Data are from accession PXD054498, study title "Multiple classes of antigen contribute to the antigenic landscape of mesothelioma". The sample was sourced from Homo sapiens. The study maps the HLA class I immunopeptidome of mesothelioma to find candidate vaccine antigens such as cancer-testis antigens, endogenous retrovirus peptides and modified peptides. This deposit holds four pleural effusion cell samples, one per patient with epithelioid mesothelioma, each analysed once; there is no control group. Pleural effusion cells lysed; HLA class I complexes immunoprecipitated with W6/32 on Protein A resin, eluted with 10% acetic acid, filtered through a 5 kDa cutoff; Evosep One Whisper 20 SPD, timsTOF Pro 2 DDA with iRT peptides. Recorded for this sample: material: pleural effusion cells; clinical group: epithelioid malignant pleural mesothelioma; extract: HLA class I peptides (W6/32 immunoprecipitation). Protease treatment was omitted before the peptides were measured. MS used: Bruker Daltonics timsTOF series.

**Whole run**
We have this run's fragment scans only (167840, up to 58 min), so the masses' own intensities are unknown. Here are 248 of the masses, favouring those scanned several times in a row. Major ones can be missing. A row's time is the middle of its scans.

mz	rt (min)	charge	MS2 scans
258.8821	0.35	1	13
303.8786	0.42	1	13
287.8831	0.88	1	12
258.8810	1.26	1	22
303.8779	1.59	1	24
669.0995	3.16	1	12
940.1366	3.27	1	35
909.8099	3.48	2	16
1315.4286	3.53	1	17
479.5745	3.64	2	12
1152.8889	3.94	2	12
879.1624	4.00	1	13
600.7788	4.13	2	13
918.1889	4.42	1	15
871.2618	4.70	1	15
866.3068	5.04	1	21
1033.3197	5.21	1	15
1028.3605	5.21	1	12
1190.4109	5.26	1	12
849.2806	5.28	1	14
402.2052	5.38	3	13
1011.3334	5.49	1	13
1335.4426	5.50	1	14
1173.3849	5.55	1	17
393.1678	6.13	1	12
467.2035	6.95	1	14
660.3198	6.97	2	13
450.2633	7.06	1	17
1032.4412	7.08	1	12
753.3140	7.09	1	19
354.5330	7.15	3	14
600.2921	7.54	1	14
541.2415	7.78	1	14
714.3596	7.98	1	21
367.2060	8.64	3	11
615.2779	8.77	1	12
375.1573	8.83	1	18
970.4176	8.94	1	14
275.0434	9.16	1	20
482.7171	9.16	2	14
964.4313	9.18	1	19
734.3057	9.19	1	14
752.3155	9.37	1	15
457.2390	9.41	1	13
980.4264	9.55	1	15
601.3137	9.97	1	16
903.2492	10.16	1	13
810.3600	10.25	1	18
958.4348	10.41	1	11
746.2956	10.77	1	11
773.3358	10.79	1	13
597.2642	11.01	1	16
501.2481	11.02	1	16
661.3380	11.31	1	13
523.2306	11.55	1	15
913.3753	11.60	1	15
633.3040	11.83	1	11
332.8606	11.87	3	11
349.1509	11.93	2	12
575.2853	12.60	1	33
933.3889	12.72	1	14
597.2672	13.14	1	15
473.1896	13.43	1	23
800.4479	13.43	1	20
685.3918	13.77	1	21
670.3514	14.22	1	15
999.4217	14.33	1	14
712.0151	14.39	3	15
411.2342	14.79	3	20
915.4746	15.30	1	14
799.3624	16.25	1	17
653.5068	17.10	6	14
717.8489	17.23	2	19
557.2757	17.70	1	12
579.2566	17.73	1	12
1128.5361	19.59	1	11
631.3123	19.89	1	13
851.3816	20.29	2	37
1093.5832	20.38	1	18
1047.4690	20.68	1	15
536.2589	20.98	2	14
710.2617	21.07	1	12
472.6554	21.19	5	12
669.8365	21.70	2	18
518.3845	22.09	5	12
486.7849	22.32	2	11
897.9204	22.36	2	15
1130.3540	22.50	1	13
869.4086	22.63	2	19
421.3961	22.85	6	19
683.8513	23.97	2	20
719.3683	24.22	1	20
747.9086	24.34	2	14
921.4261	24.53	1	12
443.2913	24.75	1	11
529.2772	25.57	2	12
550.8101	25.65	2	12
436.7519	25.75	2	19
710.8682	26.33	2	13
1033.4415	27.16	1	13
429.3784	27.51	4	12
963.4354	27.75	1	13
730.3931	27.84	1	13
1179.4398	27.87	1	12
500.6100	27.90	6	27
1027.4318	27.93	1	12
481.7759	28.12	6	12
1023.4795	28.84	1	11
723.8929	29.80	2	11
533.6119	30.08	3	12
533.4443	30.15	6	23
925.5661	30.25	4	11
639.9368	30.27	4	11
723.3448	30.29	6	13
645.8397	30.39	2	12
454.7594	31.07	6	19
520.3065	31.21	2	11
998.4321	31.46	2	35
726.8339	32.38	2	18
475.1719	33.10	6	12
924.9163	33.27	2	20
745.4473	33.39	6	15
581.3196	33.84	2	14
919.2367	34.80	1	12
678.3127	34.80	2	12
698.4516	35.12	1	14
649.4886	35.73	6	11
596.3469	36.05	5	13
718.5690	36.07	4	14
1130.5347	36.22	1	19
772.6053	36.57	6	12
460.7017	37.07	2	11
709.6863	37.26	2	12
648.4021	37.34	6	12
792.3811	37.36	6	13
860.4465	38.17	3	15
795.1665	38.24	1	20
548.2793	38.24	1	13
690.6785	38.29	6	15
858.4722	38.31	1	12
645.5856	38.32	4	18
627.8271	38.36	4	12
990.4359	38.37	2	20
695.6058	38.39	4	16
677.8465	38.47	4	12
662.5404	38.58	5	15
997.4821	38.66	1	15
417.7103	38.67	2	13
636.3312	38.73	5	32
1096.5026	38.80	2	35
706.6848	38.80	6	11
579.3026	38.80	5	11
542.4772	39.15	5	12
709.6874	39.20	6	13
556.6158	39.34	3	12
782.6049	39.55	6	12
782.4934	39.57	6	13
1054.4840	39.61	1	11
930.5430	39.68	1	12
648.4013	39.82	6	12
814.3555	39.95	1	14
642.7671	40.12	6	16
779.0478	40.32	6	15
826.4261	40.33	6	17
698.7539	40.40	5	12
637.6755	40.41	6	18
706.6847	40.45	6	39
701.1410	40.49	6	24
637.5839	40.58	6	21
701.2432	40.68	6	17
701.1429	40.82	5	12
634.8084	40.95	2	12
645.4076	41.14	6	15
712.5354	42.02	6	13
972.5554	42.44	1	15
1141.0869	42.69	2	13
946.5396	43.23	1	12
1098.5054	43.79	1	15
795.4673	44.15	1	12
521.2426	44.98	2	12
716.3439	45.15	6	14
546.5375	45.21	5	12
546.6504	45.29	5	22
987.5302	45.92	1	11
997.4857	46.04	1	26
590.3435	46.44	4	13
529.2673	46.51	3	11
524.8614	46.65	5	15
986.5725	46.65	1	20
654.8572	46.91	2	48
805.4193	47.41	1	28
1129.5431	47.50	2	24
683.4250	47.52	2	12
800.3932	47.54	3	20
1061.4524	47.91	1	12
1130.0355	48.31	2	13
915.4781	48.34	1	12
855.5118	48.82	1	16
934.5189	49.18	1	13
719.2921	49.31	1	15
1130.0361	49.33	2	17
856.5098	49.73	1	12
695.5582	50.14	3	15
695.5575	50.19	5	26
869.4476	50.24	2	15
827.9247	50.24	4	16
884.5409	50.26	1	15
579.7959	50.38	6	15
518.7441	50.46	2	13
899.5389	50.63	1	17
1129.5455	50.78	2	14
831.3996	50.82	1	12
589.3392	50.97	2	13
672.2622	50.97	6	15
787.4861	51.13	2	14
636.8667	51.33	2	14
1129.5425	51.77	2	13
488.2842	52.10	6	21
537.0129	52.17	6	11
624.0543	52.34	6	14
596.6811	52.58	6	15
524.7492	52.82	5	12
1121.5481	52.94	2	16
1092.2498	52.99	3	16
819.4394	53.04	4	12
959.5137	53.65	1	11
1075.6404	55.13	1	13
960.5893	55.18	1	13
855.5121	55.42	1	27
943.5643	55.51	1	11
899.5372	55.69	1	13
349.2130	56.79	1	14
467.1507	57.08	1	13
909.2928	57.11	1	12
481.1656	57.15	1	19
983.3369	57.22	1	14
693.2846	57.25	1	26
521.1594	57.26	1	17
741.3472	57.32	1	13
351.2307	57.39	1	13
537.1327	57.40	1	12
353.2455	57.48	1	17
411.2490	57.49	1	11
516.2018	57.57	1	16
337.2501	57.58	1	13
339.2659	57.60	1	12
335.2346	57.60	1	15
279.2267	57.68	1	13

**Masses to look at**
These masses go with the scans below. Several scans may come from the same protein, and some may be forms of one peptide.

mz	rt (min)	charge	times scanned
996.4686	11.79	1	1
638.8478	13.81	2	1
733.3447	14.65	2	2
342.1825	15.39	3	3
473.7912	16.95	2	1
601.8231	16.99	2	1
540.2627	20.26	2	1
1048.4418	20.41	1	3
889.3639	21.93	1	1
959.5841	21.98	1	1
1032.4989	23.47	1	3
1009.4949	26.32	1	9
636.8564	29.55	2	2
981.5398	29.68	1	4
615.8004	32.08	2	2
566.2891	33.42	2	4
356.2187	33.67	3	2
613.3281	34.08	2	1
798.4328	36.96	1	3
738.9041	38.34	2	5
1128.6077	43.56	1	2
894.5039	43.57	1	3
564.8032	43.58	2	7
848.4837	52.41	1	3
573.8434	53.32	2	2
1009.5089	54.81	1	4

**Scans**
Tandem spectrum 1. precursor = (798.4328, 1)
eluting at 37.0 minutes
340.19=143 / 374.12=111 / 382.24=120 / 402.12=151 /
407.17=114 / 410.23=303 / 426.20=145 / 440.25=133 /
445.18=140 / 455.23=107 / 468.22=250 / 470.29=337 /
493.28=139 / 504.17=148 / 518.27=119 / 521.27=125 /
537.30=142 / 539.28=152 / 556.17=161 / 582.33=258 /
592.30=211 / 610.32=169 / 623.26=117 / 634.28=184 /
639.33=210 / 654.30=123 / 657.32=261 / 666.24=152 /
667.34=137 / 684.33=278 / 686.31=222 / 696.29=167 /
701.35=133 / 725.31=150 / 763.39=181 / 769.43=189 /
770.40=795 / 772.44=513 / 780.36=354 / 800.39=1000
Fragment matches: y(5)+ (470.29), a(7)+ (582.33), b(7)-H2O+ (592.30), b(7)+ (610.32), b(6)+ (539.28), b(5)+ (426.20), b(8)+ (667.34), b(6)-H2O+ (521.27)
Peptide: EAAGPLAGL [90%]
Protein: StAR-related lipid transfer protein 8 (STARD8, Q92502)

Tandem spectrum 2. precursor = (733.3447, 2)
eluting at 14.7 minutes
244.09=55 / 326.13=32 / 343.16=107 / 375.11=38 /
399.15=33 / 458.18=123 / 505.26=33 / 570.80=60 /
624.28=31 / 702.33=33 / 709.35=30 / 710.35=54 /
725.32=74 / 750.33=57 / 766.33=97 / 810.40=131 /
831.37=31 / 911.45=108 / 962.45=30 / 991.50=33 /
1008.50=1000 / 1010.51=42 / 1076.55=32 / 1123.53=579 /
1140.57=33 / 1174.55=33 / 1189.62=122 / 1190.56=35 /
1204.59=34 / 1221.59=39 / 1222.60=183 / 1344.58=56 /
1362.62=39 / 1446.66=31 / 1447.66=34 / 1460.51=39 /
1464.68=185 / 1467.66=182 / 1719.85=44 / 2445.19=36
Fragment matches: y(9)+ (1008.50), y(10)+ (1123.53), y(11)+ (1222.60), y(7)+ (810.40), b(4)+ (458.18), y(8)+ (911.45), b(3)+ (343.16), b(2)+ (244.09), y(11)-H2O+ (1204.59), b(3)-NH3+ (326.13), y(6)+ (709.35)
Peptide: NEVDPTTNSARVY [99%]
Protein: Reduced folate transporter (SLC19A1, P41440)

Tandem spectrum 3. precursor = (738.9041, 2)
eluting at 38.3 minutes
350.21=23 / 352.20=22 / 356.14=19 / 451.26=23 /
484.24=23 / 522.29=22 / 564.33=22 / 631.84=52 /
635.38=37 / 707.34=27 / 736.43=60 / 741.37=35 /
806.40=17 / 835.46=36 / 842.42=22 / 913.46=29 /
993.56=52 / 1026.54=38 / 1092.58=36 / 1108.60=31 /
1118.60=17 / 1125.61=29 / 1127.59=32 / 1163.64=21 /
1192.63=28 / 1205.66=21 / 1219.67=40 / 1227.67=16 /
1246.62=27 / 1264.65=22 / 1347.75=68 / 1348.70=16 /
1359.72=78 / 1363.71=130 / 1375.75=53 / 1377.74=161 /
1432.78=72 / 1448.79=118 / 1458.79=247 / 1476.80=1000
Fragment matches: none
Peptide: no reliable match

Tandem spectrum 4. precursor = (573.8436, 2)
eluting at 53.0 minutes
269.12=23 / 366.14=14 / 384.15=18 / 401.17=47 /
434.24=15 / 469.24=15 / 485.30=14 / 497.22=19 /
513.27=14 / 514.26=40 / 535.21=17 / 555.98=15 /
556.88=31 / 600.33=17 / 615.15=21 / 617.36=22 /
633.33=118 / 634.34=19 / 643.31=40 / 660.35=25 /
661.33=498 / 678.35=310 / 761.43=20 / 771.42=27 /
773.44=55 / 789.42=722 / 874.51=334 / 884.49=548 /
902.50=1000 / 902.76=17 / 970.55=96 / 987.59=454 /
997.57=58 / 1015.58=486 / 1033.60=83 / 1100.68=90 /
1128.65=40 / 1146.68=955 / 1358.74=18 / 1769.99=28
Fragment matches: b(7)+ (902.50), prec+ (1146.68), b(6)+ (789.42), b(7)-H2O+ (884.49), b(5)+ (661.33), b(8)+ (1015.58), a(8)+ (987.59), a(7)+ (874.51), a(5)+ (633.33), b(8)-H2O+ (997.57), b(3)+ (401.17), b(5)-H2O+ (643.31), b(4)+ (514.26), b(2)-NH3+ (269.12), a(6)+ (761.43), b(3)-NH3+ (384.15)
Peptide: ERDLFKLIL [99%]
Protein: Interleukin-18 (IL18, Q14116)

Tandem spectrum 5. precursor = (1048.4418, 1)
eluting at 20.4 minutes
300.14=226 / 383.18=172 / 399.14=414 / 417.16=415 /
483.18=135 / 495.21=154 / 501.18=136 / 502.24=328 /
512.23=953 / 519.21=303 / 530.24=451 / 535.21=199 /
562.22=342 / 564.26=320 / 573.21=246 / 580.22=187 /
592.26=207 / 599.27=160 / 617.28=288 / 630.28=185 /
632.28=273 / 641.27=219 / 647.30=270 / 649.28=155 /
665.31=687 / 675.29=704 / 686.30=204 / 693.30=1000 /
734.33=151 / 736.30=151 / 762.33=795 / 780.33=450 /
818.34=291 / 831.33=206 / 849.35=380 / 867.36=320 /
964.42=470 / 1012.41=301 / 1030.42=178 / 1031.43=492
Fragment matches: b(6)+ (693.30), b(5)-H2O+ (512.23), b(7)-H2O+ (762.33), b(6)-H2O+ (675.29), a(6)+ (665.31), prec-NH3+ (1031.43), b(5)+ (530.24), b(7)+ (780.33), b(4)+ (417.16), b(4)-H2O+ (399.14), b(8)-H2O+ (849.35), a(5)+ (502.24), b(8)+ (867.36), y(4)+ (519.21), y(7)+ (818.34), y(5)+ (632.28), prec-H2O+ (1030.42), y(4)-H2O+ (501.18)
Peptide: ETGELYSSY [99%]
Protein: Transmembrane protein 104 (TMEM104, Q8NE00)

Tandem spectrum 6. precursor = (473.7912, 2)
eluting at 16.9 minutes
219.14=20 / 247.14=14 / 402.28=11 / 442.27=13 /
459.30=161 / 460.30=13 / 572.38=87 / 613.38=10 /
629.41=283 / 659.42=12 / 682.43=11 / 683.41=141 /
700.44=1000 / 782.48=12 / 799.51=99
Fragment matches: y(7)+ (700.44), y(6)+ (629.41), y(4)+ (459.30), y(7)-NH3+ (683.41), y(8)+ (799.51), y(5)+ (572.38), a(2)+ (219.14), b(2)+ (247.14), y(4)+ isotope (460.30), y(8)-NH3+ (782.48), y(3)+ (402.28)
Peptide: FVAGLGKVR [99%]
Protein: Monocarboxylate transporter 4 (SLC16A3, O15427)

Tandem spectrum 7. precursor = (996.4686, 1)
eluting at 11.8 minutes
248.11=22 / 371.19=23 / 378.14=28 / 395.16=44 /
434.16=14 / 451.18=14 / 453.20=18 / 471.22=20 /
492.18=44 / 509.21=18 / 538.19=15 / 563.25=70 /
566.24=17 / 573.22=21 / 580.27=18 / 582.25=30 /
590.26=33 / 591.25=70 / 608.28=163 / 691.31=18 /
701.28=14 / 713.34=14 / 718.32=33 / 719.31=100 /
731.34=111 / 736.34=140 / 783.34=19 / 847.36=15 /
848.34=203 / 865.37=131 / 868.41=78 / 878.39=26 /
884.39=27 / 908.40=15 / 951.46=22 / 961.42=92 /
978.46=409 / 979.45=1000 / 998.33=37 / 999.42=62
Fragment matches: prec-NH3+ (979.45), prec-H2O+ (978.46), b(8)-NH3+ (848.34), b(6)+ (608.28), b(7)+ (736.34), b(8)+ (865.37), y(7)+ (731.34), b(7)-NH3+ (719.31), y(8)+ (868.41), b(6)-NH3+ (591.25), b(5)-NH3+ (492.18), b(3)+ (395.16), b(7)-H2O+ (718.32), b(6)-H2O+ (590.26), y(3)-H2O+ (371.19), b(5)+ (509.21), a(6)+ (580.27), b(8)-H2O+ (847.36), y(7)-H2O+ (713.34), b(4)-H2O+ (434.16)
Peptide: QHEGGVQEL [99%]
Protein: Nuclear migration protein nudC (NUDC, Q9Y266)

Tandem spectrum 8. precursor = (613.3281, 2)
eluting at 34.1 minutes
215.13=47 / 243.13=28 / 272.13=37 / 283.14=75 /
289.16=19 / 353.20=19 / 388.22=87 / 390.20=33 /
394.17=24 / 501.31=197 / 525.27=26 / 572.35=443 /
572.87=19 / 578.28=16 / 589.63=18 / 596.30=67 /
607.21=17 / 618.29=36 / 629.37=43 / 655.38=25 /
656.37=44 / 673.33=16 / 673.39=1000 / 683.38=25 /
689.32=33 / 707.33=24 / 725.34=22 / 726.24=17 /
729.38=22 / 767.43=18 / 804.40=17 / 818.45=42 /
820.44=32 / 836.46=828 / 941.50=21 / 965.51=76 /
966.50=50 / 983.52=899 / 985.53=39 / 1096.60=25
Fragment matches: y(6)+ (673.39), y(8)+ (983.52), y(7)+ (836.46), y(5)+ (572.35), y(4)+ (501.31), y(3)+ (388.22), y(8)-H2O+ (965.51), y(8)-NH3+ (966.50), a(2)+ (215.13), y(6)-NH3+ (656.37), y(7)-H2O+ (818.45), y(2)-NH3+ (272.13), b(3)+ (390.20), b(7)-H2O+ (820.44), b(2)+ (243.13), int(IFYT) (525.27), y(6)-H2O+ (655.38), y(9)+ (1096.60), b(6)-H2O+ (707.33), b(6)+ (725.34), y(2)+ (289.16)
Peptide: EIFYTAIVNR [99%]
Protein: Lymphoid-specific helicase (HELLS, Q9NRZ9)

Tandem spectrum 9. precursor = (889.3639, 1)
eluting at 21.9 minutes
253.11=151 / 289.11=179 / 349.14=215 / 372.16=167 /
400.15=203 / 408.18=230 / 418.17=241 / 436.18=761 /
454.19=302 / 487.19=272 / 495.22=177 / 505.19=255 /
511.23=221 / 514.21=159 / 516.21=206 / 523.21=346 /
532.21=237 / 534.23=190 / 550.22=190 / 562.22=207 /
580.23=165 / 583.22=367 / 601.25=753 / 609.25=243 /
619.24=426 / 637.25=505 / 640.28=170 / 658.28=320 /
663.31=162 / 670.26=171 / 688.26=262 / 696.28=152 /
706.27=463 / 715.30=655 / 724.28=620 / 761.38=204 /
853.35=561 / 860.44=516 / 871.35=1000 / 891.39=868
Fragment matches: prec-H2O+ (871.35), b(5)+ (436.18), y(6)+ (601.25), y(8)+ (715.30), b(9)+ (724.28), b(8)+ (637.25), b(9)-H2O+ (706.27), b(8)-H2O+ (619.24), b(6)+ (523.21), y(7)+ (658.28), y(5)+ (454.19), b(6)-H2O+ (505.19), a(8)+ (609.25), b(5)-H2O+ (418.17), a(5)+ (408.18), y(4)-H2O+ (349.14), b(7)-H2O+ (562.22), b(4)+ (289.11), a(6)+ (495.22), b(7)+ (580.23), a(9)+ (696.28)
Peptide: SSGGFSGGSF [99%]
Protein: Keratin, type I cytoskeletal 10 (KRT10, P13645) (or a close relative), a common contaminant

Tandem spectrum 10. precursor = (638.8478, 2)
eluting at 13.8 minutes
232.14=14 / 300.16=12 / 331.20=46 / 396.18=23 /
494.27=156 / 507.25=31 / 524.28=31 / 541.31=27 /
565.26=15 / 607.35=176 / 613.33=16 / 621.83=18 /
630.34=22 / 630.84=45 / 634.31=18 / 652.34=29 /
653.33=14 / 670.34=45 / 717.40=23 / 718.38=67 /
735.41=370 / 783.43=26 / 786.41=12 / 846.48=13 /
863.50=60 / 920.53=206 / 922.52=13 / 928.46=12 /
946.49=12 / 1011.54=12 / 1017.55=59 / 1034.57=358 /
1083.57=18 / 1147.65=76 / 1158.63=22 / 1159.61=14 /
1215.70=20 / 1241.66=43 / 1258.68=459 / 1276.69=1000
Fragment matches: prec+ (1276.69), y(6)+ (735.41), y(9)+ (1034.57), y(8)+ (920.53), y(5)+ (607.35), y(4)+ (494.27), y(10)+ (1147.65), y(6)-NH3+ (718.38), y(7)+ (863.50), y(9)-NH3+ (1017.55), y(3)+ (331.20), b(6)+ (670.34), b(5)-H2O+ (524.28), b(6)-H2O+ (652.34), b(7)+ (783.43), b(4)-H2O+ (396.18), prec-NH3++ (630.34), y(2)+ (232.14), b(6)-NH3+ (653.33), y(7)-NH3+ (846.48), int(NGK) (300.16), b(8)+ (946.49)
Peptide: ELNGKQIYVGR [99%]
Protein: Polyadenylate-binding protein 1 (PABPC1, P11940) (or a close relative)

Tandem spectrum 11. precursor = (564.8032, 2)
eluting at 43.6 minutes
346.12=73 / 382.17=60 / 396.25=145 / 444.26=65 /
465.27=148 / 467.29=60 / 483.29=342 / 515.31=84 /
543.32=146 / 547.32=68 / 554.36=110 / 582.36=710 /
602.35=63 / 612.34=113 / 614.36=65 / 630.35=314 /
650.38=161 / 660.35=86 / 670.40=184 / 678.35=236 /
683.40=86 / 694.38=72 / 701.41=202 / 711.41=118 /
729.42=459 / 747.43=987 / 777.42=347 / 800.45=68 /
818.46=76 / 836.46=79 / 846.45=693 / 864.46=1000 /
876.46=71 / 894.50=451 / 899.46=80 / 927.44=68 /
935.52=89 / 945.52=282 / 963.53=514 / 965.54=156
Fragment matches: b(8)+ (864.46), y(7)+ (747.43), int(PKAVSV) (582.36), b(8)-H2O+ (846.45), b(9)+ (963.53), y(7)-H2O+ (729.42), y(8)+ (894.50), b(7)+ (777.42), int(PKAVS) (483.29), b(9)-H2O+ (945.52), b(6)+ (678.35), y(6)+ (650.38), y(9)+ (965.54), a(9)+ (935.52), b(6)-H2O+ (660.35), a(8)+ (836.46), int(AFPK) (444.26), b(3)+ (382.17)
Peptide: YAFPKAVSVF [99%]
Protein: Monocarboxylate transporter 4 (SLC16A3, O15427)

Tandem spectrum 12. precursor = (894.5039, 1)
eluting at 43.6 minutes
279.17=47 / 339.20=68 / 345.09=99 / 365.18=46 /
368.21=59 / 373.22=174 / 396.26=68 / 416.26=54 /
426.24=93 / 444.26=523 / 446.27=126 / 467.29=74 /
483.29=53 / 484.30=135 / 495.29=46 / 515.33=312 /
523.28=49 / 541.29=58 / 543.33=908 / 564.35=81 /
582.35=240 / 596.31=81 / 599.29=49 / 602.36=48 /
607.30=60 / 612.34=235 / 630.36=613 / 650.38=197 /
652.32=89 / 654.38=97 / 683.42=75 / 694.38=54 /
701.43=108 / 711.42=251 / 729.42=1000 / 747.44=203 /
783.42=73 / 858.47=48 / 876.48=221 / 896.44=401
Compared with scan 11, the neutral mass is about 234.10 Da lighter. Shared peaks include scan 11's y(6)+ and y(7)+. Shifted by that mass: scan 11's b(6)+ to 444.26 (b(4)+ here), b(7)+ to 543.33 (b(5)+ here), b(8)+ to 630.36 (b(6)+ here), b(9)+ to 729.42 (b(7)+ here).
Fragment matches: b(7)+ (729.42), b(5)+ (543.33), b(6)+ (630.36), b(4)+ (444.26), a(5)+ (515.33), b(7)-H2O+ (711.42), int(PKAVSV) (582.35), b(6)-H2O+ (612.34), prec-H2O+ (876.48), y(7)+ (747.44), y(6)+ (650.38), b(3)+ (373.22), a(7)+ (701.43), b(4)-H2O+ (426.24), int(PKAV) (396.26), a(4)+ (416.26), int(PKAVS) (483.29), a(6)+ (602.36)
Peptide: FPKAVSVF [99%]
Protein: Monocarboxylate transporter 4 (SLC16A3, O15427) (or a close relative)

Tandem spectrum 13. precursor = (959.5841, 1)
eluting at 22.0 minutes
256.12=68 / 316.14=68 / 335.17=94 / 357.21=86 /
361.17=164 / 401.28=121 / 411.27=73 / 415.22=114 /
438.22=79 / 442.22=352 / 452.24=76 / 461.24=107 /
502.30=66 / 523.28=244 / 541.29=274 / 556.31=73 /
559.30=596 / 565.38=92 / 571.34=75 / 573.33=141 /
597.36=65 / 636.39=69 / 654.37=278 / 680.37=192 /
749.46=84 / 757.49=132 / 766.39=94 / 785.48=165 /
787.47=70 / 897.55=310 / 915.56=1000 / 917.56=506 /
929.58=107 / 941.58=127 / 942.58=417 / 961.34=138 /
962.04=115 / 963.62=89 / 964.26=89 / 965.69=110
Fragment matches: b(6)+ (559.30), prec-NH3+ (942.58), b(5)-H2O+ (442.22), b(7)-H2O+ (654.37), b(6)-H2O+ (541.29), b(8)+ (785.48), b(4)+ (361.17), y(7)+ (757.49), prec-H2O+ (941.58), y(3)+ (401.28), int(ASVV) (357.21)
Peptide: TTASVVIIR [99%]
Protein: Protein phosphatase 1D (PPM1D, O15297)

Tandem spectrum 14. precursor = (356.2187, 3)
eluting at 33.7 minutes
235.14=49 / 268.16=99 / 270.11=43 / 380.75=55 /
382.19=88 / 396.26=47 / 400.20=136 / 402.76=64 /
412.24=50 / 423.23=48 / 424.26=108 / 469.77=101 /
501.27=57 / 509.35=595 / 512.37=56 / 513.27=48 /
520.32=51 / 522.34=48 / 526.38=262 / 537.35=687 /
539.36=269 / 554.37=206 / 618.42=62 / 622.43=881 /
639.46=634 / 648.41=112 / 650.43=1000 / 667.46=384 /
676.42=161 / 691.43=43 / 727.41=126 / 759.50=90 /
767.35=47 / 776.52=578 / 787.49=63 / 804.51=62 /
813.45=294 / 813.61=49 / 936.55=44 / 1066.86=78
Fragment matches: b(6)-NH3+ (650.43), b(5)-NH3+ (537.35), a(6)+ (639.46), a(7)+ (776.52), b(6)+ (667.46), a(5)+ (526.38), b(5)+ (554.37), y(3)+ (400.20), b(4)-NH3+ (424.26), y(8)++ (469.77), y(3)-H2O+ (382.19), b(7)++ (402.76), b(7)-NH3+ (787.49), b(7)+ (804.51), y(4)+ (513.27)
Peptide: KRVGLIHML [99%]
Protein: Chitinase domain-containing protein 1 (CHID1, Q9BWS9)

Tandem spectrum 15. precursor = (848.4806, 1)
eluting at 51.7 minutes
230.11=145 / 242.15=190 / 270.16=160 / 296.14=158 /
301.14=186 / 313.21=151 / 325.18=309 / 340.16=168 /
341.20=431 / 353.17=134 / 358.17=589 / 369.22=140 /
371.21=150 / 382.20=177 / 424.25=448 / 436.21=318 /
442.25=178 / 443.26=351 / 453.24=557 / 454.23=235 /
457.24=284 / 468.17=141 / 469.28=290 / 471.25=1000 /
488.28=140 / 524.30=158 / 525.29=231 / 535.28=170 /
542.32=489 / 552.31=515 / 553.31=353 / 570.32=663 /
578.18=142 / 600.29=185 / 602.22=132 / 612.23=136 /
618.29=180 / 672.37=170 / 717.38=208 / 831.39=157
Fragment matches: b(5)+ (471.25), b(6)+ (570.32), b(4)+ (358.17), b(5)-H2O+ (453.24), b(6)-H2O+ (552.31), a(6)+ (542.32), b(6)-H2O+ isotope (553.31), a(5)+ (443.26), b(7)+ (717.38), int(AGL) (242.15), b(4)-H2O+ (340.16), b(2)+ (230.11)
Peptide: TQAGLVFL [95%]
Protein: Reduced folate transporter (SLC19A1, P41440)

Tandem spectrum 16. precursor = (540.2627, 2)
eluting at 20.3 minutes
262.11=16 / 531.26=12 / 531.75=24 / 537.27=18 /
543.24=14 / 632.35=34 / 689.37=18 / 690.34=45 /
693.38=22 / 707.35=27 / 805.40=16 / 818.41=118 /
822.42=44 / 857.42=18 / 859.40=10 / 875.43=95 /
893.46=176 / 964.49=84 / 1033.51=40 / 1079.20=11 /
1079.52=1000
Fragment matches: prec+ (1079.52), y(7)+ (893.46), b(7)+ (818.41), b(8)+ (875.43), y(8)+ (964.49), y(6)+ (822.42), prec-NH3++ (531.75), y(5)+ (693.38), y(4)+ (537.27), b(8)-H2O+ (857.42), y(2)+ (262.11), y(6)-NH3+ (805.40), b(5)+ (543.24), prec-H2O++ (531.26)
Peptide: DAAERFKGW [99%]
Protein: StAR-related lipid transfer protein 8 (STARD8, Q92502)

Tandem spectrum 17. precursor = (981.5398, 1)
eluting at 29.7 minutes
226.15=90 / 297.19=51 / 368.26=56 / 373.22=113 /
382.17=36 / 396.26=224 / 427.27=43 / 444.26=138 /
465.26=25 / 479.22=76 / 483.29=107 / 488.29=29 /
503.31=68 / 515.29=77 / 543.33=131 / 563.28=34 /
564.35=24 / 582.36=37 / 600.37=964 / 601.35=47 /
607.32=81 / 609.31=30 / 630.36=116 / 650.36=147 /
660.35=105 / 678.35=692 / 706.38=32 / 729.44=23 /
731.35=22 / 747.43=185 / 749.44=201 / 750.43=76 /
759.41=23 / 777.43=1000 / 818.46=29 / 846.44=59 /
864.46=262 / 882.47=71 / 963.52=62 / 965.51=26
Compared with scan 11, the neutral mass is about 147.06 Da lighter. The peaks in common include that scan's b(3)+, b(6)+, b(7)+ and b(8)+. Shifted by that mass: that scan's y(6)+ to 503.31 (y(5)+ here), y(7)+ to 600.37 (y(6)+ here), y(8)+ to 747.43 (y(7)+ here), y(9)+ to 818.46 (y(8)+ here).
Fragment matches: b(7)+ (777.43), y(6)+ (600.37), b(6)+ (678.35), b(8)+ (864.46), int(PKAV) (396.26), y(7)+ (747.43), a(6)+ (650.36), int(AFPK) (444.26), int(FPK) (373.22), int(PKAVS) (483.29), b(6)-H2O+ (660.35), int(PK) (226.15), b(5)+ (607.32), b(4)+ (479.22), y(5)+ (503.31), prec-H2O+ (963.52), b(8)-H2O+ (846.44), int(PKA) (297.19), y(6)-H2O+ (582.36), b(3)+ (382.17), y(8)+ (818.46), b(7)-H2O+ (759.41)
Peptide: YAFPKAVSV [99%]
Protein: Monocarboxylate transporter 4 (SLC16A3, O15427)

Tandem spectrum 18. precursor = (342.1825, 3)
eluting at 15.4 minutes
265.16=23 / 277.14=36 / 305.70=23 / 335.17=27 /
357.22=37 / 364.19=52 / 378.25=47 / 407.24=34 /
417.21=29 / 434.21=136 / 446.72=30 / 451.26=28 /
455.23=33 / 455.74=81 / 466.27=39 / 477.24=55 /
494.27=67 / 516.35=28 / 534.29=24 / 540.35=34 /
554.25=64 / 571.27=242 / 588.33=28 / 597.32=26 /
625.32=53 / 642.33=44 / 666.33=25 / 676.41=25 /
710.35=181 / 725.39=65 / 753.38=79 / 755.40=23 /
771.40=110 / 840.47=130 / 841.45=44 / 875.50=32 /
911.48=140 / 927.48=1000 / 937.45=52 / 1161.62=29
Fragment matches: none
Peptide: no peptide assigned

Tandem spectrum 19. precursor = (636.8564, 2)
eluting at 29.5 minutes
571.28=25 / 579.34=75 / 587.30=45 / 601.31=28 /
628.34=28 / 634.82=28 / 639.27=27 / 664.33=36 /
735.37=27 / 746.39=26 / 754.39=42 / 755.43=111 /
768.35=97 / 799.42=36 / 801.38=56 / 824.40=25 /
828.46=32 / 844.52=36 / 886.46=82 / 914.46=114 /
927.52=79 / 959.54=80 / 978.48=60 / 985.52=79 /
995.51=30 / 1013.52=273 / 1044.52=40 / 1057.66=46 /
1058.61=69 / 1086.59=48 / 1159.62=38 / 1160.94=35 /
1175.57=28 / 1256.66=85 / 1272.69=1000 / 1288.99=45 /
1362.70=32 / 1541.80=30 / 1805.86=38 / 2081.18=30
Fragment matches: prec+ (1272.69), b(9)+ (1013.52), b(8)+ (914.46), a(8)+ (886.46), y(8)+ (959.54), a(9)+ (985.52), y(10)++ (579.34), y(9)+ (1058.61), b(7)+ (801.38), y(7)+ (844.52), b(9)-H2O+ (995.51), prec-NH3++ (628.34)
Peptide: DVVDERSIVKL [99%]
Protein: Putative RNA polymerase II subunit B1 CTD phosphatase RPAP2 (RPAP2, Q8IXW5)

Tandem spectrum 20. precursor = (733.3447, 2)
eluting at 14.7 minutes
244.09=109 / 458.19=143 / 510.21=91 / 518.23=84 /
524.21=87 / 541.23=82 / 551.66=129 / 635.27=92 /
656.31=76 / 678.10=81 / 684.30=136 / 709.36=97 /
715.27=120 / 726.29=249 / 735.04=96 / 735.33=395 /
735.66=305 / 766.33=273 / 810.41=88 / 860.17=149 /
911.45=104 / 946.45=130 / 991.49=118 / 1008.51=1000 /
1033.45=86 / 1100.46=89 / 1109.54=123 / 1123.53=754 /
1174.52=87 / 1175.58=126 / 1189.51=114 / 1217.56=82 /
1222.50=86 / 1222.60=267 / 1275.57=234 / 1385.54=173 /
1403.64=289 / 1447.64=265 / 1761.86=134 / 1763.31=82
Same precursor as scan 2 and at about the same time. Shared peaks include scan 2's b(2)+, b(4)+, y(6)+, y(7)+, y(8)+, y(9)+, y(10)+ and y(11)+.
Fragment matches: y(9)+ (1008.51), y(10)+ (1123.53), y(11)+ (1222.60), b(4)+ (458.19), y(9)-NH3+ (991.49), b(2)+ (244.09), y(8)+ (911.45), y(6)+ (709.36), y(7)+ (810.41)
Peptide: NEVDPTTNSARVY [99%]
Protein: Reduced folate transporter (SLC19A1, P41440)

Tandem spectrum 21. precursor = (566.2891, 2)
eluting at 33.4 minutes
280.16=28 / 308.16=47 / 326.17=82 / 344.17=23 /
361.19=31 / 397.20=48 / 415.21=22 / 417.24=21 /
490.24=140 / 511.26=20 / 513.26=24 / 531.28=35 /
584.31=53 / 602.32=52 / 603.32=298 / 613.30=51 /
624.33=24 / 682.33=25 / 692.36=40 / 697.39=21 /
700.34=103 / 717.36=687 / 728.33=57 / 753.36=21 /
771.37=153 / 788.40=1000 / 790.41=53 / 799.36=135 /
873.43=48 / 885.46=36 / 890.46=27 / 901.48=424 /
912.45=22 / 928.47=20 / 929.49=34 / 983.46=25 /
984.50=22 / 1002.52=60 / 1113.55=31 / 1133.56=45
Fragment matches: y(6)+ (788.40), y(5)+ (717.36), y(7)+ (901.48), y(4)+ (603.32), b(7)+ (771.37), y(3)+ (490.24), y(5)-NH3+ (700.34), b(3)-H2O+ (326.17), y(8)+ (1002.52), b(4)-H2O+ (397.20), y(2)+ (361.19), b(6)-H2O+ (624.33), b(3)+ (344.17), y(8)-H2O+ (984.50), b(4)+ (415.21), b(7)-H2O+ (753.36), b(5)-H2O+ (511.26)
Peptide: ETIANLERW [99%]
Protein: Activity-regulated cytoskeleton-associated protein (ARC, Q7LC44)

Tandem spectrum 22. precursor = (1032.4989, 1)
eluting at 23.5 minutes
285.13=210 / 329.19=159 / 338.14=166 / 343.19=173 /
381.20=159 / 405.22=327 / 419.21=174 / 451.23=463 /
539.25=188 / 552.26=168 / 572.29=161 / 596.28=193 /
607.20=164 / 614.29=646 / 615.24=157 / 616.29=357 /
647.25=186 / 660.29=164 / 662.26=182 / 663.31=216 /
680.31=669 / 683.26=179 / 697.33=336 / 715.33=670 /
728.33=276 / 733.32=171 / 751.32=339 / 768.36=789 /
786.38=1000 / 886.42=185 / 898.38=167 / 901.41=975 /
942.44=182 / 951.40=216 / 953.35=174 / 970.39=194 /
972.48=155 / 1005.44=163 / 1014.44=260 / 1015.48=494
Fragment matches: b(7)+ (786.38), b(8)+ (901.41), b(7)-H2O+ (768.36), b(6)+ (715.33), b(5)+ (614.29), prec-NH3+ (1015.48), b(4)+ (451.23), b(6)-H2O+ (697.33), b(5)-H2O+ (596.28), y(4)+ (419.21), b(3)+ (338.14)
Peptide: EHAIYTADL [98%]
Protein: TERF1-interacting nuclear factor 2 (TINF2, Q9BSI4)

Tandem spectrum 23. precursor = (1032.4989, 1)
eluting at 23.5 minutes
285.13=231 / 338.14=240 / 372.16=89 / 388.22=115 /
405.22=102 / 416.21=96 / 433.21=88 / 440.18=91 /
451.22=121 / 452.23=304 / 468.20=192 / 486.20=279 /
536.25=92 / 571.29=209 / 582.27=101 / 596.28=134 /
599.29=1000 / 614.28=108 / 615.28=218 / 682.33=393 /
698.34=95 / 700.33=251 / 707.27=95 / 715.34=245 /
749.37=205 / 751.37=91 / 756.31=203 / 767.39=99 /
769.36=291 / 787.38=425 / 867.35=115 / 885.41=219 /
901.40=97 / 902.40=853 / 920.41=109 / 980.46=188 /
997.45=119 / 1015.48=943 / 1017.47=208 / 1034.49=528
The same precursor as scan 22 and at about the same time. The peaks in common include that scan's b(3)+, b(4)+, b(5)+, b(6)+ and b(8)+.
Fragment matches: prec-NH3+ (1015.48), b(6)+ (715.34), b(3)+ (338.14), y(8)-H2O+ (885.41), b(5)-H2O+ (596.28), b(4)+ (451.22), b(5)+ (614.28), y(5)+ (582.27), b(8)+ (901.40), b(4)-H2O+ (433.21)
Peptide: EHAIYTADL [99%]
Protein: TERF1-interacting nuclear factor 2 (TINF2, Q9BSI4)

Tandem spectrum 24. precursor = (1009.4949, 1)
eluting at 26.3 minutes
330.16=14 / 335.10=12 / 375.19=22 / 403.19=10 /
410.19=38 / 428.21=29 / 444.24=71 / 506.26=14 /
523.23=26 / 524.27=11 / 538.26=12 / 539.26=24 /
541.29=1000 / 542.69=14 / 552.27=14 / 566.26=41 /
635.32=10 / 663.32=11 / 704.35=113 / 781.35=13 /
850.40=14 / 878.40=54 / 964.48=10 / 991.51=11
Fragment matches: y(5)+ (541.29), y(6)+ (704.35), y(4)+ (444.24), b(8)+ (878.40), b(5)+ (566.26), y(7)-NH3+ (850.40), a(5)+ (538.26), b(6)+ (663.32), y(5)-NH3+ (524.27)
Peptide: AAYYPPSQI [99%]
Protein: Polyadenylate-binding protein 1 (PABPC1, P11940) (or a close relative)

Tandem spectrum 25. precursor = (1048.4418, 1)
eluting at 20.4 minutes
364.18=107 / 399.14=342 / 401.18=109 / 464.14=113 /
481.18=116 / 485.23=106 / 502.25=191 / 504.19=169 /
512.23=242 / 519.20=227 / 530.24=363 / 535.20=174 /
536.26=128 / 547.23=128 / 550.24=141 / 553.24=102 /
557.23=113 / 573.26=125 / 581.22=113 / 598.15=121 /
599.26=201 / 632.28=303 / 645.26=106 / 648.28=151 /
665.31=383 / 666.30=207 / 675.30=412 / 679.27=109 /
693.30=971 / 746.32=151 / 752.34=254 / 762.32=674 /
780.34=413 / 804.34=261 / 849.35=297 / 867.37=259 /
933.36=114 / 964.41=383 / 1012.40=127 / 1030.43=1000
The same precursor as scan 5 and at about the same time. Shared peaks include that scan's b(5)+, b(6)+, b(7)+, b(8)+, y(4)+ and y(5)+.
Fragment matches: prec-H2O+ (1030.43), b(6)+ (693.30), b(7)-H2O+ (762.32), b(7)+ (780.34), b(6)-H2O+ (675.30), a(6)+ (665.31), b(5)+ (530.24), b(4)-H2O+ (399.14), y(5)+ (632.28), b(8)-H2O+ (849.35), b(8)+ (867.37), a(7)+ (752.34), b(5)-H2O+ (512.23), y(4)+ (519.20), a(6)+ isotope (666.30), a(5)+ (502.25), int(LYS) (364.18)
Peptide: ETGELYSSY [99%]
Protein: Transmembrane protein 104 (TMEM104, Q8NE00)

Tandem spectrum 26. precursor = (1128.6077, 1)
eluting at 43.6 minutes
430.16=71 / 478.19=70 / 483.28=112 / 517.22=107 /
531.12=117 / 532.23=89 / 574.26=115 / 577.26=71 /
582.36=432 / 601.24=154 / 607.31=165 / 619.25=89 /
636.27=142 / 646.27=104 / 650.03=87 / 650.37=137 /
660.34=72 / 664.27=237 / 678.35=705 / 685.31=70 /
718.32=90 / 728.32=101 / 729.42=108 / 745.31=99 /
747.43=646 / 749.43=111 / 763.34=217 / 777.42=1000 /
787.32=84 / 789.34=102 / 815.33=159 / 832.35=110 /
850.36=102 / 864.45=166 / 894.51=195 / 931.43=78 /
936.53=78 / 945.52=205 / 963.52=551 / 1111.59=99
Same neutral mass as scan 11, at another charge and at about the same time. The peaks in common include that scan's b(6)+, b(7)+, b(8)+, b(9)+, y(7)+ and y(8)+.
Fragment matches: b(7)+ (777.42), b(6)+ (678.35), y(7)+ (747.43), b(9)+ (963.52), int(PKAVSV) (582.36), b(9)-H2O+ (945.52), y(8)+ (894.51), b(8)+ (864.45), b(5)+ (607.31), y(6)+ (650.37), int(PKAVS) (483.28), a(7)+ (749.43), y(7)-H2O+ (729.42), b(6)-H2O+ (660.34)
Peptide: YAFPKAVSVF [99%]
Protein: Monocarboxylate transporter 4 (SLC16A3, O15427)

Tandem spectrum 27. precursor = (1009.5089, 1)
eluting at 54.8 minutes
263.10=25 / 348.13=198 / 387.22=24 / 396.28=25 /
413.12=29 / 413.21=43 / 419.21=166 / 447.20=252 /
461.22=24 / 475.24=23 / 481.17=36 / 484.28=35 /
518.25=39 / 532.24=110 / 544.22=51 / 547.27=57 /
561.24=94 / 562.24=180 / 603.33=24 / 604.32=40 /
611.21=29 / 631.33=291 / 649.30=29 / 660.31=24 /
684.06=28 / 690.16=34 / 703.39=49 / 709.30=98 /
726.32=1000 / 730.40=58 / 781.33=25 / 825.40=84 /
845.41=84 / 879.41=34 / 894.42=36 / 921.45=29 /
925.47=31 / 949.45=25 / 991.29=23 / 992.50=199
Fragment matches: y(6)+ (726.32), b(6)+ (631.33), prec-NH3+ (992.50), int(PFC) (348.13), y(6)-NH3+ (709.30), y(7)+ (825.40), b(7)+ (730.40), y(8)-NH3+ (879.41), a(6)+ (603.33)
Peptide: LAVPFCVNF [99%]
Protein: Nuclear migration protein nudC (NUDC, Q9Y266)

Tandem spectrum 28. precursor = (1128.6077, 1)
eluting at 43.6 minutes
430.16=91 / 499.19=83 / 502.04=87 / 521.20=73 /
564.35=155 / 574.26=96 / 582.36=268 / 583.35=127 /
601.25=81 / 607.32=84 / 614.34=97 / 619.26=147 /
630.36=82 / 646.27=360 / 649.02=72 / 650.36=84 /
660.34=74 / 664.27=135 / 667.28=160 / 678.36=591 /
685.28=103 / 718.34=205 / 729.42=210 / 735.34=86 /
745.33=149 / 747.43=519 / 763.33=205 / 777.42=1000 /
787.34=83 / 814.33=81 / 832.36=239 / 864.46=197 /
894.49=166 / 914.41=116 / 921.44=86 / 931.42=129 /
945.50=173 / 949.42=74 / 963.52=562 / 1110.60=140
Same precursor as scan 26 and at about the same time. Recurring here: scan 26's b(5)+, b(6)+, b(7)+, b(8)+, b(9)+ and y(7)+.
Fragment matches: b(7)+ (777.42), b(6)+ (678.36), b(9)+ (963.52), y(7)+ (747.43), int(PKAVSV) (582.36), y(7)-H2O+ (729.42), b(8)+ (864.46), prec-H2O+ (1110.60), int(PKAVSV) isotope (583.35), b(5)+ (607.32), a(6)+ (650.36), b(6)-H2O+ (660.34)
Peptide: YAFPKAVSVF [99%]
Protein: Monocarboxylate transporter 4 (SLC16A3, O15427)

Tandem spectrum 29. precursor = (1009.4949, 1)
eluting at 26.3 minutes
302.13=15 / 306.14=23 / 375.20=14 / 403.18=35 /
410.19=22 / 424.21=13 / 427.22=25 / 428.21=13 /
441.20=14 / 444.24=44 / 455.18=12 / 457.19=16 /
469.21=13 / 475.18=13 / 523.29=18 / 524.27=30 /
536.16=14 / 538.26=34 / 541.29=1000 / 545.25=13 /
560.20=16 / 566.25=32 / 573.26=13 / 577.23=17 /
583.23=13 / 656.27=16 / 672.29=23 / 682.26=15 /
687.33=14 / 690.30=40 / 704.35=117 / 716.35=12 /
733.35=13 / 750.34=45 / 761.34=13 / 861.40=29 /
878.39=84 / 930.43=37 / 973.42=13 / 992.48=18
Same precursor as scan 24 and at about the same time. The peaks in common include that scan's b(5)+, b(8)+, y(4)+, y(5)+ and y(6)+.
Fragment matches: y(5)+ (541.29), y(6)+ (704.35), b(8)+ (878.39), b(7)+ (750.34), y(4)+ (444.24), a(5)+ (538.26), b(5)+ (566.25), y(5)-NH3+ (524.27), y(4)-NH3+ (427.22), b(3)+ (306.14), int(PPSQ) (410.19), y(5)-H2O+ (523.29), prec-NH3+ (992.48), y(6)-NH3+ (687.33), b(4)+ (469.21)
Peptide: AAYYPPSQI [99%]
Protein: Polyadenylate-binding protein 1 (PABPC1, P11940) (or a close relative)

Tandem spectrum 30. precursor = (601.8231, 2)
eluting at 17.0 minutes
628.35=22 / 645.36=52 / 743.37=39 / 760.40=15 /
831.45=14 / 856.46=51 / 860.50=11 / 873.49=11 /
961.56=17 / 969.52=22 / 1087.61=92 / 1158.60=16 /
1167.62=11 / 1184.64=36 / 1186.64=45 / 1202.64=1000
Fragment matches: prec+ (1202.64), y(9)+ (1087.61), y(5)+ (645.36), y(7)-NH3+ (856.46), y(6)-NH3+ (743.37), y(5)-NH3+ (628.35), y(8)-NH3+ (969.52), y(6)+ (760.40), y(7)+ (873.49)
Peptide: DTILDVRSQR [90%]; DITIYHLIQS [5%]
Protein: Striatin-3 (STRN3, Q13033)

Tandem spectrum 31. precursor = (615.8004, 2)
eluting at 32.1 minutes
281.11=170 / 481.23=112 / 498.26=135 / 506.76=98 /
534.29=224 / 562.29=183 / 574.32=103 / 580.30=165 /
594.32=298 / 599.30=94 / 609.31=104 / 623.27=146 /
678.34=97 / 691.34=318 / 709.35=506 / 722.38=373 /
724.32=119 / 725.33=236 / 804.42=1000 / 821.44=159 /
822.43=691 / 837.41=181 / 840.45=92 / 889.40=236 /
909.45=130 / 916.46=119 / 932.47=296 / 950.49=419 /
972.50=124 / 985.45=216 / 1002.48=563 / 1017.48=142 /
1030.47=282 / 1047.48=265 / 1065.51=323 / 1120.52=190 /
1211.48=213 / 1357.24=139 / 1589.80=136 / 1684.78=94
Fragment matches: b(7)-H2O+ (804.42), b(7)+ (822.43), y(8)+ (1002.48), b(6)+ (709.35), b(8)+ (950.49), b(9)+ (1065.51), b(6)-H2O+ (691.34), b(8)-H2O+ (932.47), y(7)+ (889.40), y(8)-NH3+ (985.45), y(2)+ (281.11), b(5)+ (580.30), int(ITHE) (481.23)
Peptide: EVITHELQDF [99%]
Protein: Ribosome quality control complex subunit NEMF (NEMF, O60524)

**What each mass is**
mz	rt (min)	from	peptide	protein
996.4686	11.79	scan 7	QHEGGVQEL	NUDC
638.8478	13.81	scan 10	ELNGKQIYVGR	PABPC1 (or a close relative)
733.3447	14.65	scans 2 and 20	NEVDPTTNSARVY	SLC19A1
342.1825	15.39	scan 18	no label	-
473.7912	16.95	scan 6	FVAGLGKVR	SLC16A3
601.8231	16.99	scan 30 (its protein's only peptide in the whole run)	DTILDVRSQR	STRN3 (rests on one peptide)
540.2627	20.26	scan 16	DAAERFKGW	STARD8
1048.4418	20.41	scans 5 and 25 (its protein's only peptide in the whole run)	ETGELYSSY	TMEM104 (rests on one peptide)
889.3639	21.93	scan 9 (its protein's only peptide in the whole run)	SSGGFSGGSF	KRT10 (or a close relative), a contaminant (rests on one peptide)
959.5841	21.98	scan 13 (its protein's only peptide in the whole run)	TTASVVIIR	PPM1D (rests on one peptide)
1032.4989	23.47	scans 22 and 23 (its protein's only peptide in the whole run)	EHAIYTADL	TINF2 (rests on one peptide)
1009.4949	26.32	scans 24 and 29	AAYYPPSQI	PABPC1 (or a close relative)
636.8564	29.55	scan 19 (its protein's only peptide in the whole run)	DVVDERSIVKL	RPAP2 (rests on one peptide)
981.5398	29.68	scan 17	YAFPKAVSV	SLC16A3
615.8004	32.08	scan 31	EVITHELQDF	NEMF
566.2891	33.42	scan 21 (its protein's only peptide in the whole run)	ETIANLERW	ARC (rests on one peptide)
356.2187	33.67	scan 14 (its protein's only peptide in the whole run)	KRVGLIHML	CHID1 (rests on one peptide)
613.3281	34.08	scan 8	EIFYTAIVNR	HELLS
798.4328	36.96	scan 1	EAAGPLAGL	STARD8
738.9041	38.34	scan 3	no label	-
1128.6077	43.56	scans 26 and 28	YAFPKAVSVF	SLC16A3
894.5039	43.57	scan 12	FPKAVSVF	SLC16A3 (or a close relative)
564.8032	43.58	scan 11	YAFPKAVSVF	SLC16A3
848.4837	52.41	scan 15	TQAGLVFL	SLC19A1
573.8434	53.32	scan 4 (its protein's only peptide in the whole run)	ERDLFKLIL	IL18 (rests on one peptide)
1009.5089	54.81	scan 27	LAVPFCVNF	NUDC

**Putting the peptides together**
- Scans 1 and 16: 2 peptides of StAR-related lipid transfer protein 8 (STARD8, Q92502). These scans cover residues 462-470 and 830-838 of its 1023 residues.
- Scans 2, 15 and 20: 2 peptides of Reduced folate transporter (SLC19A1, P41440). These scans cover residues 293-305 and 345-352 of its 591 residues.
- Scans 6, 11, 12, 17, 26 and 28: 4 peptides of Monocarboxylate transporter 4 (SLC16A3, O15427). These scans cover residues 36-45 and 283-291 of its 465 residues. 1 of the peptides could also come from a close relative.
- Scans 7 and 27: 2 peptides of Nuclear migration protein nudC (NUDC, Q9Y266). These scans cover residues 20-28 and 183-191 of its 331 residues.
- Scans 10, 24 and 29: 2 peptides of Polyadenylate-binding protein 1 (PABPC1, P11940). These scans cover residues 255-265 and 420-428 of its 636 residues. Each could also come from a close relative.